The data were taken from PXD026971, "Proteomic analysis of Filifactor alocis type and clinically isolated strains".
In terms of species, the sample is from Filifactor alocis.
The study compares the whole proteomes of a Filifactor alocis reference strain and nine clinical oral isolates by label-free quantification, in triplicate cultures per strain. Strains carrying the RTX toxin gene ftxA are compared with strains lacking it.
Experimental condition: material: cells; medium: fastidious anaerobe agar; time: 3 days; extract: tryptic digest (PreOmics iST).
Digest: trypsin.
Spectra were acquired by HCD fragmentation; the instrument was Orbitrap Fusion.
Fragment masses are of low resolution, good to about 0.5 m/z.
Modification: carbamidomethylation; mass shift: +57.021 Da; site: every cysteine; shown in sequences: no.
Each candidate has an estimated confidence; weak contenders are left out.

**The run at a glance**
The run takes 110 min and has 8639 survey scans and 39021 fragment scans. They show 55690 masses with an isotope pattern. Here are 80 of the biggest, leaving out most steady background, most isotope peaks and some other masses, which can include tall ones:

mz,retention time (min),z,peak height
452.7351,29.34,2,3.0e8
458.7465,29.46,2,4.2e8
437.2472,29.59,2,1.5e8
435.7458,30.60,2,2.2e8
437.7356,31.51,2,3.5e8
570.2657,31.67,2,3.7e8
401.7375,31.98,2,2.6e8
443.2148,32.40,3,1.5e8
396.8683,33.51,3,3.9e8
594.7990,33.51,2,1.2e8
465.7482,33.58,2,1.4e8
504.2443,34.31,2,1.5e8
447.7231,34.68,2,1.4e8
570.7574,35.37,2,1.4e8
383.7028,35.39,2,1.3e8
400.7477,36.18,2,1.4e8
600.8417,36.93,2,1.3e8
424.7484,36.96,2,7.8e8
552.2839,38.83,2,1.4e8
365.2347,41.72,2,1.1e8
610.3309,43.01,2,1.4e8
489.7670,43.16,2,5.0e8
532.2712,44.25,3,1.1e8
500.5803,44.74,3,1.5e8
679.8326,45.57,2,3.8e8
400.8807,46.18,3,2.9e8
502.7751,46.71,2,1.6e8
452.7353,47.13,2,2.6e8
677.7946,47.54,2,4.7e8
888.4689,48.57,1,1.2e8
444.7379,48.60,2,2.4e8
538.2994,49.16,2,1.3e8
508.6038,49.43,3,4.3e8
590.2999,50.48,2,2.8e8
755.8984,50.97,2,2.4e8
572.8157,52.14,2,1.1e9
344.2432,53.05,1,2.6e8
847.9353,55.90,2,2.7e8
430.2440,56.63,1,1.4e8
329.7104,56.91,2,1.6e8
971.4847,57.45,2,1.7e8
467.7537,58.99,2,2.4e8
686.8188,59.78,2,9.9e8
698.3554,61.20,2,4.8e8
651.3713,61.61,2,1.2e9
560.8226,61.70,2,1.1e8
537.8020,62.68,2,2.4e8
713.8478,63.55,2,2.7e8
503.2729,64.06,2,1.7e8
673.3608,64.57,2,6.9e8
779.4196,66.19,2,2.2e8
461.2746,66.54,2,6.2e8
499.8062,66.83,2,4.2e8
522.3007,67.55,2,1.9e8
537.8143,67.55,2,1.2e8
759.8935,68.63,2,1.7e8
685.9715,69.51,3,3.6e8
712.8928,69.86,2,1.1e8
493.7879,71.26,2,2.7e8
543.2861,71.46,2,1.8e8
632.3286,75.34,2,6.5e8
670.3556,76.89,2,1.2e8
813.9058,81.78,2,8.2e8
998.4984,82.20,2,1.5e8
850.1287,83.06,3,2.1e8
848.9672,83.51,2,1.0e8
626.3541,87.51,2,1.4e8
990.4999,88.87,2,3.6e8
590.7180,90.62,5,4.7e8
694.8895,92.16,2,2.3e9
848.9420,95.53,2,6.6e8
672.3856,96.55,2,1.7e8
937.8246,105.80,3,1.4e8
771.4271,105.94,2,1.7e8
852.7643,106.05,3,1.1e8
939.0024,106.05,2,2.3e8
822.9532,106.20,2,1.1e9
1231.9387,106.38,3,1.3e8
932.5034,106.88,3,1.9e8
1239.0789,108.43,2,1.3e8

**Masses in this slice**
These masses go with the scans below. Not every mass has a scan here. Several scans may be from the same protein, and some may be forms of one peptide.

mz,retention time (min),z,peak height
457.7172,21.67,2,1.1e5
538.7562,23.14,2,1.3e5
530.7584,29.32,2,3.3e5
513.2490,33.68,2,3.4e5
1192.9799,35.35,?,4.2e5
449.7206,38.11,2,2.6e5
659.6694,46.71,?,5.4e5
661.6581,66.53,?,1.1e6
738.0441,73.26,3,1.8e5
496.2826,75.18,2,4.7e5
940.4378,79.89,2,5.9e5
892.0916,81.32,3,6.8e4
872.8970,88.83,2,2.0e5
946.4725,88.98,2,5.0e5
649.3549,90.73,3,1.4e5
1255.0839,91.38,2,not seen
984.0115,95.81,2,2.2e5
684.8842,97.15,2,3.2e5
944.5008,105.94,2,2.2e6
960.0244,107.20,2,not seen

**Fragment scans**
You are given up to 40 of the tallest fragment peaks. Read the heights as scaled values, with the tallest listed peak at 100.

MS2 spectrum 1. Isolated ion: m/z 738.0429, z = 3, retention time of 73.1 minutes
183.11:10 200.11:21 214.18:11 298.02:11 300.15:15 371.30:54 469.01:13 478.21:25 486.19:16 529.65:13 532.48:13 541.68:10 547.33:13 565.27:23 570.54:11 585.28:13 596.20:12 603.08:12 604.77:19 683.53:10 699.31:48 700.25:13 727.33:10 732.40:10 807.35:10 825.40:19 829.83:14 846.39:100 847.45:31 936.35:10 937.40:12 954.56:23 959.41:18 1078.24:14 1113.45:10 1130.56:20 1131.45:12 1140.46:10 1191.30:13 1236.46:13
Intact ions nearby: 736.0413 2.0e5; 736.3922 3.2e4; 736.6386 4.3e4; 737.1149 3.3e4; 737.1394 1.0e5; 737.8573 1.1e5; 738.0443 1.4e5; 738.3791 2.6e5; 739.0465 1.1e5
Top candidate: QVHISPYEQGNIFNVDPVR (0.99)
From: SsrA-binding protein (smpB, D6GTG8)
Fragment matches: 371.30 is y3 | 486.19 is y4 | 585.28 is y5 | 699.31 is y6 | 846.39 is y7 | 959.41 is y8 | 1130.56 is y10 | 183.11 is b3^2+ | 478.21 is b4 | 565.27 is b5 | 825.40 is b7 | 954.56 is b8 | 541.68 is b9^2+ | 570.54 is b10^2+ | 547.33 is b5-18 | 807.35 is b7-18 | 936.35 is b8-18 | 937.40 is b8-17 | 200.11 is a2 | 700.25 is y6 13C | 847.45 is y7 13C | 1131.45 is y10 13C

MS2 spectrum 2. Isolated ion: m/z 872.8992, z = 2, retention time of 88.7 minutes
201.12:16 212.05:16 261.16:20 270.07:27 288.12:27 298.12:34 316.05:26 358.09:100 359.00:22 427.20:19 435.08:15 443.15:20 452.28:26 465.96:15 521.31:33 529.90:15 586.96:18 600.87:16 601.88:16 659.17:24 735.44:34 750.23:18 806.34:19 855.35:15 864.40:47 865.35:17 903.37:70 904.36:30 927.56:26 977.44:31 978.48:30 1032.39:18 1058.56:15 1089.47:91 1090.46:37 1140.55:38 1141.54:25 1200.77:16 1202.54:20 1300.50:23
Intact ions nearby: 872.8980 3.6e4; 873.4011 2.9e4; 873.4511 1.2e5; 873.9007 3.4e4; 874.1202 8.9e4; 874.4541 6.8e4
Top candidate: EWECYLETLYPNK (0.99)
From: TIGR01619 family protein (HMPREF0389_00222, D6GRL6)
Fragment matches: 261.16 is y2 | 358.09 is y3 | 521.31 is y4 | 735.44 is y6 | 864.40 is y7 | 977.44 is y8 | 1140.55 is y9 | 1300.50 is y10 | 316.05 is b2 | 298.12 is b2-18 | 427.20 is b3-18 | 750.23 is b5-18 | 288.12 is a2 | 359.00 is y3 13C | 865.35 is y7 13C | 1141.54 is y9 13C

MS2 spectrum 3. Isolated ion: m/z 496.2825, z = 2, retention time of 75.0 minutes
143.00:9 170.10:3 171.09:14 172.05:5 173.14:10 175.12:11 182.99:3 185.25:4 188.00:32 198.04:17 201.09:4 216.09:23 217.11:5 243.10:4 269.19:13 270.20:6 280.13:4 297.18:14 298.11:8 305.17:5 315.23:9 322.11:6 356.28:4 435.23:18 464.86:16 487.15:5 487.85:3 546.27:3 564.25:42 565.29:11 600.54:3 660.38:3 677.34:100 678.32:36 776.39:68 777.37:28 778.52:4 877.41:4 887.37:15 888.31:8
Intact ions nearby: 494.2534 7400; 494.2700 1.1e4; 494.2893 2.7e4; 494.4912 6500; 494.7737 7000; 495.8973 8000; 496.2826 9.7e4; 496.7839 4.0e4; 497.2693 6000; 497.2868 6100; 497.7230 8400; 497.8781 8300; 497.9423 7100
Top candidate: NTVLELFR (0.99)
From: Pseudouridine synthase (HMPREF0389_00758, D6GPY4)
Fragment matches: 175.12 is y1 | 322.11 is y2 | 435.23 is y3 | 564.25 is y4 | 677.34 is y5 | 776.39 is y6 | 877.41 is y7 | 216.09 is b2 | 315.23 is b3 | 305.17 is y2-17 | 546.27 is y4-18 | 660.38 is y5-17 | 198.04 is b2-18 | 297.18 is b3-18 | 188.00 is a2 | 487.15 is prec-18^2+ | 565.29 is y4 13C | 678.32 is y5 13C | 777.37 is y6 13C

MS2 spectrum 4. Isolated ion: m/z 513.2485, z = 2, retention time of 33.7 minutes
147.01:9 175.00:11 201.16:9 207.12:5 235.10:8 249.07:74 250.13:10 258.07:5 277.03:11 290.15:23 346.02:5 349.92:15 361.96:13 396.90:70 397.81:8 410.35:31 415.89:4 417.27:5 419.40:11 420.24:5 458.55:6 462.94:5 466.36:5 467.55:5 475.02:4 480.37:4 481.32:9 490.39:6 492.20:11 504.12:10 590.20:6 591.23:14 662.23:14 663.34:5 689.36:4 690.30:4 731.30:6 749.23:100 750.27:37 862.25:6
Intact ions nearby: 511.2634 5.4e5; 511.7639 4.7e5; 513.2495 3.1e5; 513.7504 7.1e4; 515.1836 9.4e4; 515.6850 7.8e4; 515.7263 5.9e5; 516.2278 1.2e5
Top candidate: YISAVSDDR (0.99)
From: Pseudouridine synthase (HMPREF0389_00758, D6GPY4)
Fragment matches: 175.00 is y1 | 290.15 is y2 | 492.20 is y4 | 591.23 is y5 | 662.23 is y6 | 749.23 is y7 | 862.25 is y8 | 277.03 is b2 | 475.02 is y4-17 | 731.30 is y7-18 | 346.02 is b3-18 | 417.27 is b4-18 | 249.07 is a2 | 504.12 is prec-18^2+ | 663.34 is y6 13C | 750.27 is y7 13C

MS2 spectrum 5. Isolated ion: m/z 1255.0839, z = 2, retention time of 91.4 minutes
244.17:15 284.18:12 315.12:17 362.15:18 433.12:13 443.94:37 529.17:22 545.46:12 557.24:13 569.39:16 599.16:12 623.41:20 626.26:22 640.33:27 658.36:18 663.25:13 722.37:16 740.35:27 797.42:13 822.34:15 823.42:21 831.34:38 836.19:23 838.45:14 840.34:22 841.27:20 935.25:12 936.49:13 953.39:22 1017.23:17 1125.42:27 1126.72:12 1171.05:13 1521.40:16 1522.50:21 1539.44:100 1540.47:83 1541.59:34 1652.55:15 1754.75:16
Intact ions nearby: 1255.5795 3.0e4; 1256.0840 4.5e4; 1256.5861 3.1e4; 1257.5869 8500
Top candidate: none found

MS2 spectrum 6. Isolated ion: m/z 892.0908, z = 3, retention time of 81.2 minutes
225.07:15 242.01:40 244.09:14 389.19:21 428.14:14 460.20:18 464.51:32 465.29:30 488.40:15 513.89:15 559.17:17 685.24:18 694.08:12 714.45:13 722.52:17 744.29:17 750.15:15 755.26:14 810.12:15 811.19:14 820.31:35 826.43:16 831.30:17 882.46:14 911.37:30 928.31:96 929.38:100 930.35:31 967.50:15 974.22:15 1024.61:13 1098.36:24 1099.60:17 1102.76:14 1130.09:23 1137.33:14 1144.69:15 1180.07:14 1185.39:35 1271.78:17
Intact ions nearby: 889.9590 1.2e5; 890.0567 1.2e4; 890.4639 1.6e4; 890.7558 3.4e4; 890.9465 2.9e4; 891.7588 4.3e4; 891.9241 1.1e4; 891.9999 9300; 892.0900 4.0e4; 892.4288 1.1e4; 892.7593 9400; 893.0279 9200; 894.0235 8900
Top candidate: IQFAVYYMNQTESGLPSQEENPK picked at isotope +1 (0.98)
From: TIGR01619 family protein (HMPREF0389_00222, D6GRL6)
Fragment matches: 244.09 is y2 | 744.29 is y6 | 831.30 is y7 | 928.31 is y8 | 464.51 is y8^2+ | 1098.36 is y10 | 1185.39 is y11 | 242.01 is b2 | 389.19 is b3 | 460.20 is b4 | 559.17 is b5 | 722.52 is b6 | 911.37 is y8-17 | 820.31 is y15-18^2+ | 967.50 is y17-18^2+ | 225.07 is b2-17

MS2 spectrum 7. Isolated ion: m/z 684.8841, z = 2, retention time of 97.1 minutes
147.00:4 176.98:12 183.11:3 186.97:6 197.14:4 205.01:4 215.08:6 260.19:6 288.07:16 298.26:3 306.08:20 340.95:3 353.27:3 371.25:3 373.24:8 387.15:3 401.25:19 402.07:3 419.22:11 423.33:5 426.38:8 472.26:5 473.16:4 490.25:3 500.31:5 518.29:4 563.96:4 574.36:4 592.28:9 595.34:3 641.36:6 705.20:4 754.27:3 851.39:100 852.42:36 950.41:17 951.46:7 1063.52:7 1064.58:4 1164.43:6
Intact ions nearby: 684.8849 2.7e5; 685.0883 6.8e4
Top candidate: GFTLVPLSMYLK (0.99)
From: SsrA-binding protein (smpB, D6GTG8)
Fragment matches: 147.00 is y1 | 260.19 is y2 | 423.33 is y3 | 641.36 is y5 | 754.27 is y6 | 851.39 is y7 | 426.38 is y7^2+ | 950.41 is y8 | 1063.52 is y9 | 1164.43 is y10 | 205.01 is b2 | 306.08 is b3 | 419.22 is b4 | 518.29 is b5 | 186.97 is b2-18 | 288.07 is b3-18 | 401.25 is b4-18 | 500.31 is b5-18 | 176.98 is a2 | 490.25 is a5 | 402.07 is b4-18 13C | 852.42 is y7 13C | 951.46 is y8 13C | 1064.58 is y9 13C

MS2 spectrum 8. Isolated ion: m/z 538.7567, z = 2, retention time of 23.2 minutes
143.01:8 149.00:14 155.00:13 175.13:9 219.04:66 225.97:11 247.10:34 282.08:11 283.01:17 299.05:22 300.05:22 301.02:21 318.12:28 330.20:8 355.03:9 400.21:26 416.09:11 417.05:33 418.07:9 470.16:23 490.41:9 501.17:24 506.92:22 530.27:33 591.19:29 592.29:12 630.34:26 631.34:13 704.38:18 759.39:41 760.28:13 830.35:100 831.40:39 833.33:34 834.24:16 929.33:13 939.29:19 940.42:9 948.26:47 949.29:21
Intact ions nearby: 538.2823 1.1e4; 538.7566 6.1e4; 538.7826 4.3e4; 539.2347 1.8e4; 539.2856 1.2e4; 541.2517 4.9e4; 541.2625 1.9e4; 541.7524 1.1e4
Top candidate: M[+15.9949]VAEETPAGR (0.99)
From: Oxidoreductase, short chain dehydrogenase/reductase family protein (HMPREF0389_01112, D6GQY4)
Fragment matches: 175.13 is y1 | 400.21 is y4 | 501.17 is y5 | 630.34 is y6 | 759.39 is y7 | 830.35 is y8 | 929.33 is y9 | 247.10 is b2 | 318.12 is b3 | 219.04 is a2 | 631.34 is y6 13C | 760.28 is y7 13C | 831.40 is y8 13C

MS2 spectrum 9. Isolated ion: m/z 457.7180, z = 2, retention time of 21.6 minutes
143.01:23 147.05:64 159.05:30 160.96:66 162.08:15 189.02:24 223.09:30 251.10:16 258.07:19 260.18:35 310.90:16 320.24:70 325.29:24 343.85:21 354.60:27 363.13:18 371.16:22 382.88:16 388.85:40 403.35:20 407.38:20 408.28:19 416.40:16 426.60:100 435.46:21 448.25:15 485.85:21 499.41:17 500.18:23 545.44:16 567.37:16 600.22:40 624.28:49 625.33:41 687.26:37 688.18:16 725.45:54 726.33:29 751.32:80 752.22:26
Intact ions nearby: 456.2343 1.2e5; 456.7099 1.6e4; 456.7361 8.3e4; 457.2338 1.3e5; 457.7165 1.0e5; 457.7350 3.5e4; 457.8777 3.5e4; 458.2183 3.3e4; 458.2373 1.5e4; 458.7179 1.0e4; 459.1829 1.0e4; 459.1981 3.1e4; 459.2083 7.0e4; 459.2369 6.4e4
Top candidate: YSM[+15.9949]QEIK (0.98)
From: TIGR01619 family protein (HMPREF0389_00222, D6GRL6)
Fragment matches: 147.05 is y1 | 260.18 is y2 | 751.32 is y6 | 251.10 is b2 | 371.16 is y3-18 | 500.18 is y4-17 | 223.09 is a2 | 752.22 is y6 13C

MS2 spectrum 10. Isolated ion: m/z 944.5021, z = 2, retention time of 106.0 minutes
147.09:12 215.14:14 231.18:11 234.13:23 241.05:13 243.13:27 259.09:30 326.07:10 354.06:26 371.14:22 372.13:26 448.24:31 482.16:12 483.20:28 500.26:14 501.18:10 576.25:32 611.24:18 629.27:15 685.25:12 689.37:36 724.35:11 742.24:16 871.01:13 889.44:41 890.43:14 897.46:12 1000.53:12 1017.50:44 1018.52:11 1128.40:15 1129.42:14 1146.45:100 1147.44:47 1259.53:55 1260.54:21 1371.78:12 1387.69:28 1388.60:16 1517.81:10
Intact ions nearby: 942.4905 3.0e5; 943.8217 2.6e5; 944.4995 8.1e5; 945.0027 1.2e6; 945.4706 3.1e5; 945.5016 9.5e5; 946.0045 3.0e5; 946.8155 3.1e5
Top candidate: EELEQIEQSLIQTLSK (0.99)
From: TIGR01619 family protein (HMPREF0389_00222, D6GRL6)
Fragment matches: 147.09 is y1 | 234.13 is y2 | 448.24 is y4 | 576.25 is y5 | 689.37 is y6 | 889.44 is y8 | 1017.50 is y9 | 1146.45 is y10 | 1259.53 is y11 | 1387.69 is y12 | 259.09 is b2 | 372.13 is b3 | 501.18 is b4 | 629.27 is b5 | 742.24 is b6 | 1000.53 is y9-17 | 500.26 is y9-18^2+ | 871.01 is y15-18^2+ | 241.05 is b2-18 | 354.06 is b3-18 | 483.20 is b4-18 | 611.24 is b5-18 | 724.35 is b6-18 | 890.43 is y8 13C | 1018.52 is y9 13C | 1147.44 is y10 13C | 1260.54 is y11 13C | 1388.60 is y12 13C

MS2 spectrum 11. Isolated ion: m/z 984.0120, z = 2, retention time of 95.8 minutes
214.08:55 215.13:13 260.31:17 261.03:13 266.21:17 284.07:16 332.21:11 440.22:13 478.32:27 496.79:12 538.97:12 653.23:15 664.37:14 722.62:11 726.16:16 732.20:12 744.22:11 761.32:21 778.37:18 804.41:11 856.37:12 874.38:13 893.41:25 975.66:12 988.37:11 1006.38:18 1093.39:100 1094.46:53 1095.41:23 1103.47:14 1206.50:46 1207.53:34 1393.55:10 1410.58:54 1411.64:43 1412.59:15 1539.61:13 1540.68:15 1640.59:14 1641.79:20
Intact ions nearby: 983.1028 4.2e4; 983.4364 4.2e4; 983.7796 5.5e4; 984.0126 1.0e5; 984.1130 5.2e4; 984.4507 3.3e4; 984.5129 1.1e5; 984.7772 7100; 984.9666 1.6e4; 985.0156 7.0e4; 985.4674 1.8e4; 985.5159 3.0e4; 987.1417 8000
Top candidate: VNLTEGFISIDNGEAFLK (0.99)
From: SsrA-binding protein (smpB, D6GTG8)
Fragment matches: 260.31 is y2 | 478.32 is y4 | 664.37 is y6 | 778.37 is y7 | 893.41 is y8 | 1006.38 is y9 | 1093.39 is y10 | 1206.50 is y11 | 1410.58 is y13 | 1539.61 is y14 | 1640.59 is y15 | 214.08 is b2 | 761.32 is b7 | 874.38 is b8 | 988.37 is y9-18 | 1393.55 is y13-17 | 744.22 is b7-17 | 856.37 is b8-18 | 1094.46 is y10 13C | 1207.53 is y11 13C | 1411.64 is y13 13C | 1540.68 is y14 13C

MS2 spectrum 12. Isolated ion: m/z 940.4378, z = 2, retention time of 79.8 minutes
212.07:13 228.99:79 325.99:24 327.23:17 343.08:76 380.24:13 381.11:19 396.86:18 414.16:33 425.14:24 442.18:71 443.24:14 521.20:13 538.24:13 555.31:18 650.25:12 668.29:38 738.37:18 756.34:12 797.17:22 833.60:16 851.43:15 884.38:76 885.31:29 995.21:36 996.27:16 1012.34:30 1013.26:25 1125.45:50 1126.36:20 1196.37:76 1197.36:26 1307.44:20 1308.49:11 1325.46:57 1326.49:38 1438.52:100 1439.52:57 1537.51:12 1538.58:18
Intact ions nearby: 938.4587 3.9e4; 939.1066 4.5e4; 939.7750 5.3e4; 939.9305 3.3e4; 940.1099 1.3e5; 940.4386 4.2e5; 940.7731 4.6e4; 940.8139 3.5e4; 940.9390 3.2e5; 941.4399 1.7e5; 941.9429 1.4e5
Top candidate: NNNVLEALQSEGDDFSK (0.99)
From: TIGR01619 family protein (HMPREF0389_00222, D6GRL6)
Fragment matches: 381.11 is y3 | 668.29 is y6 | 797.17 is y7 | 884.38 is y8 | 1012.34 is y9 | 1125.45 is y10 | 1196.37 is y11 | 1325.46 is y12 | 1438.52 is y13 | 1537.51 is y14 | 228.99 is b2 | 343.08 is b3 | 442.18 is b4 | 555.31 is b5 | 650.25 is y6-18 | 1307.44 is y12-18 | 212.07 is b2-17 | 325.99 is b3-17 | 425.14 is b4-17 | 538.24 is b5-17 | 738.37 is b7-17 | 851.43 is b8-17 | 414.16 is a4 | 443.24 is b4 13C | 885.31 is y8 13C | 1126.36 is y10 13C | 1197.36 is y11 13C | 1308.49 is y12-18 13C | 1326.49 is y12 13C | 1439.52 is y13 13C

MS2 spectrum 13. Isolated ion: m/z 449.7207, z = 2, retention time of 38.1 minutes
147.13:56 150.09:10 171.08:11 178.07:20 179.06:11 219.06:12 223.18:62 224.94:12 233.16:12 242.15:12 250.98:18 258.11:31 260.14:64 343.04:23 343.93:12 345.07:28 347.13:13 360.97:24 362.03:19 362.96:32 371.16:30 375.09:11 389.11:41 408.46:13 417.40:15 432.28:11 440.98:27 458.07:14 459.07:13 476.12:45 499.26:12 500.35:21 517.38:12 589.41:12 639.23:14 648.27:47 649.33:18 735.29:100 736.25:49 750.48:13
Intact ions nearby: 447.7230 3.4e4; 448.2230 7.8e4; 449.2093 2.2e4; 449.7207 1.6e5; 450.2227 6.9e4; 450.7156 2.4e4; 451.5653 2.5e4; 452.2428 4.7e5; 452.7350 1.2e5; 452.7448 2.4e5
Relative to scan 9, this peptide measures about 15.99 Da lighter. Shared peaks include that scan's b2, y1 and y2. Shifted by that mass: scan 9's y6 to 735.29.
Top candidate: YSMQEIK (0.99)
From: TIGR01619 family protein (HMPREF0389_00222, D6GRL6)
Fragment matches: 147.13 is y1 | 260.14 is y2 | 389.11 is y3 | 517.38 is y4 | 648.27 is y5 | 735.29 is y6 | 250.98 is b2 | 639.23 is b5 | 242.15 is y2-18 | 371.16 is y3-18 | 499.26 is y4-18 | 223.18 is a2 | 649.33 is y5 13C | 736.25 is y6 13C

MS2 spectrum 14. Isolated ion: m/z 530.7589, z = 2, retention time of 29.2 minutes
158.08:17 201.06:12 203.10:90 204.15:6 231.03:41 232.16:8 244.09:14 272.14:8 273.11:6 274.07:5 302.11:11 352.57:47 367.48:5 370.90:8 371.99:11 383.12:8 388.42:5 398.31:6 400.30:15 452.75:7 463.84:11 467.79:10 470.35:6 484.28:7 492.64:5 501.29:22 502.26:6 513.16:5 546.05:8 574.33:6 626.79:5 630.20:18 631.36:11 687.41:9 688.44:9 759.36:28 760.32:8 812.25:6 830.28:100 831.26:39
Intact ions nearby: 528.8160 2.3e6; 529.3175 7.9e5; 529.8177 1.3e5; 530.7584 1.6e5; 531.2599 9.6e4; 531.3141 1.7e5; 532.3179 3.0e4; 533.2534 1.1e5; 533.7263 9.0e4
Compared with scan 8, the neutral mass is about 16.00 Da lighter. Shared peaks include scan 8's y4, y5, y6, y7 and y8. Shifted by that mass: scan 8's b2 to 231.03, b3 to 302.11.
Top candidate: MVAEETPAGR (0.99)
From: Oxidoreductase, short chain dehydrogenase/reductase family protein (HMPREF0389_01112, D6GQY4)
Fragment matches: 400.30 is y4 | 501.29 is y5 | 630.20 is y6 | 759.36 is y7 | 830.28 is y8 | 231.03 is b2 | 302.11 is b3 | 158.08 is y1-17 | 383.12 is y4-17 | 484.28 is y5-17 | 203.10 is a2 | 502.26 is y5 13C | 760.32 is y7 13C | 831.26 is y8 13C

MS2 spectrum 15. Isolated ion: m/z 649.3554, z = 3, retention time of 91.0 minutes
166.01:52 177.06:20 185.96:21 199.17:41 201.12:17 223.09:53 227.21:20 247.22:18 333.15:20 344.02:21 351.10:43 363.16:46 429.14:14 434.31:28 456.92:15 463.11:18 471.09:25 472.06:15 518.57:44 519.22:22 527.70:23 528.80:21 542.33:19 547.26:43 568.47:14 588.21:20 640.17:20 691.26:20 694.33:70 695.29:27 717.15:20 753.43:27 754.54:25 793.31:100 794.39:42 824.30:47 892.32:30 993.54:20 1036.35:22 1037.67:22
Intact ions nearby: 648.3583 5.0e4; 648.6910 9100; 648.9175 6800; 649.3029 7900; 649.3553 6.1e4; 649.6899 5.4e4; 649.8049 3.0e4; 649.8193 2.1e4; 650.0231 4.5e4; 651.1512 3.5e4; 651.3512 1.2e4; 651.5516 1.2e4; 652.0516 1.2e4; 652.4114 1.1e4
Top candidate: LGKPEDIAETVVFLASEK (0.99)
From: Oxidoreductase, short chain dehydrogenase/reductase family protein (HMPREF0389_01112, D6GQY4)
Fragment matches: 363.16 is y3 | 434.31 is y4 | 547.26 is y5 | 694.33 is y6 | 793.31 is y7 | 892.32 is y8 | 993.54 is y9 | 640.17 is b6 | 753.43 is b7 | 527.70 is b10^2+ | 568.47 is b11-18^2+ | 691.26 is b13-18^2+ | 519.22 is b10-17^2+ or b10-18^2+ | 824.30 is y15^2+ or b8 | 695.29 is y6 13C | 794.39 is y7 13C

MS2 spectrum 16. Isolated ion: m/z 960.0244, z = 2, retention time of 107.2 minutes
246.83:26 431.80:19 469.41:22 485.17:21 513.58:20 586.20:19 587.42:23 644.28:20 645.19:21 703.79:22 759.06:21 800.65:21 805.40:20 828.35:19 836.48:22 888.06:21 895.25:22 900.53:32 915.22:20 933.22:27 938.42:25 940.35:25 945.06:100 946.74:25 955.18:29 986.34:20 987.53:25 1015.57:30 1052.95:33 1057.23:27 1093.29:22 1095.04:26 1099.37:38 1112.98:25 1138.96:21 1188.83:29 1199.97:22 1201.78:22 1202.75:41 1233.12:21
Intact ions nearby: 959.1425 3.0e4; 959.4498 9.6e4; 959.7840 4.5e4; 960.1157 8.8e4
Top candidate: not identified

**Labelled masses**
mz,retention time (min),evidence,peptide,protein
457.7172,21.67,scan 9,YSM[+15.9949]QEIK,TIGR01619 family protein (D6GRL6)
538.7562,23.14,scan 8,M[+15.9949]VAEETPAGR,"Oxidoreductase, short chain dehydrogenase/reductase family protein (D6GQY4)"
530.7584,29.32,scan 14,MVAEETPAGR,"Oxidoreductase, short chain dehydrogenase/reductase family protein (D6GQY4)"
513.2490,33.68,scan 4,YISAVSDDR,Pseudouridine synthase (D6GPY4)
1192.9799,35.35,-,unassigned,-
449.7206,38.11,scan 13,YSMQEIK,TIGR01619 family protein (D6GRL6)
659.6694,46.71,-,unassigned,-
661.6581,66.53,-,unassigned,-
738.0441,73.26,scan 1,QVHISPYEQGNIFNVDPVR,smpB
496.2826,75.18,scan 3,NTVLELFR,Pseudouridine synthase (D6GPY4)
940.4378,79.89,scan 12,NNNVLEALQSEGDDFSK,TIGR01619 family protein (D6GRL6)
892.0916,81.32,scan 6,IQFAVYYMNQTESGLPSQEENPK picked at isotope +1,TIGR01619 family protein (D6GRL6)
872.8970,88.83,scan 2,EWECYLETLYPNK,TIGR01619 family protein (D6GRL6)
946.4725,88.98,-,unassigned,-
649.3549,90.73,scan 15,LGKPEDIAETVVFLASEK,"Oxidoreductase, short chain dehydrogenase/reductase family protein (D6GQY4)"
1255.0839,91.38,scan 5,unassigned,-
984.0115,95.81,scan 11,VNLTEGFISIDNGEAFLK,smpB
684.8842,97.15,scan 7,GFTLVPLSMYLK,smpB
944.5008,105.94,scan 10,EELEQIEQSLIQTLSK,TIGR01619 family protein (D6GRL6)
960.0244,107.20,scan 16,unassigned,-

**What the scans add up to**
- Scans 1, 7 and 11: 3 peptides of SsrA-binding protein (smpB, D6GTG8). These scans cover residues 44-80 and 102-113 of its 152 residues.
- Scans 2, 6, 9, 10, 12 and 13: 5 peptides of TIGR01619 family protein (HMPREF0389_00222, D6GRL6). These scans cover residues 45-67, 107-122 and 138-174 of its 257 residues.
- Scans 3 and 4: 2 peptides of Pseudouridine synthase (HMPREF0389_00758, D6GPY4). These scans cover residues 72-80 and 83-90 of its 242 residues.
- Scans 8, 14 and 15: 2 peptides of Oxidoreductase, short chain dehydrogenase/reductase family protein (HMPREF0389_01112, D6GQY4). These scans cover residues 200-227 of its 245 residues.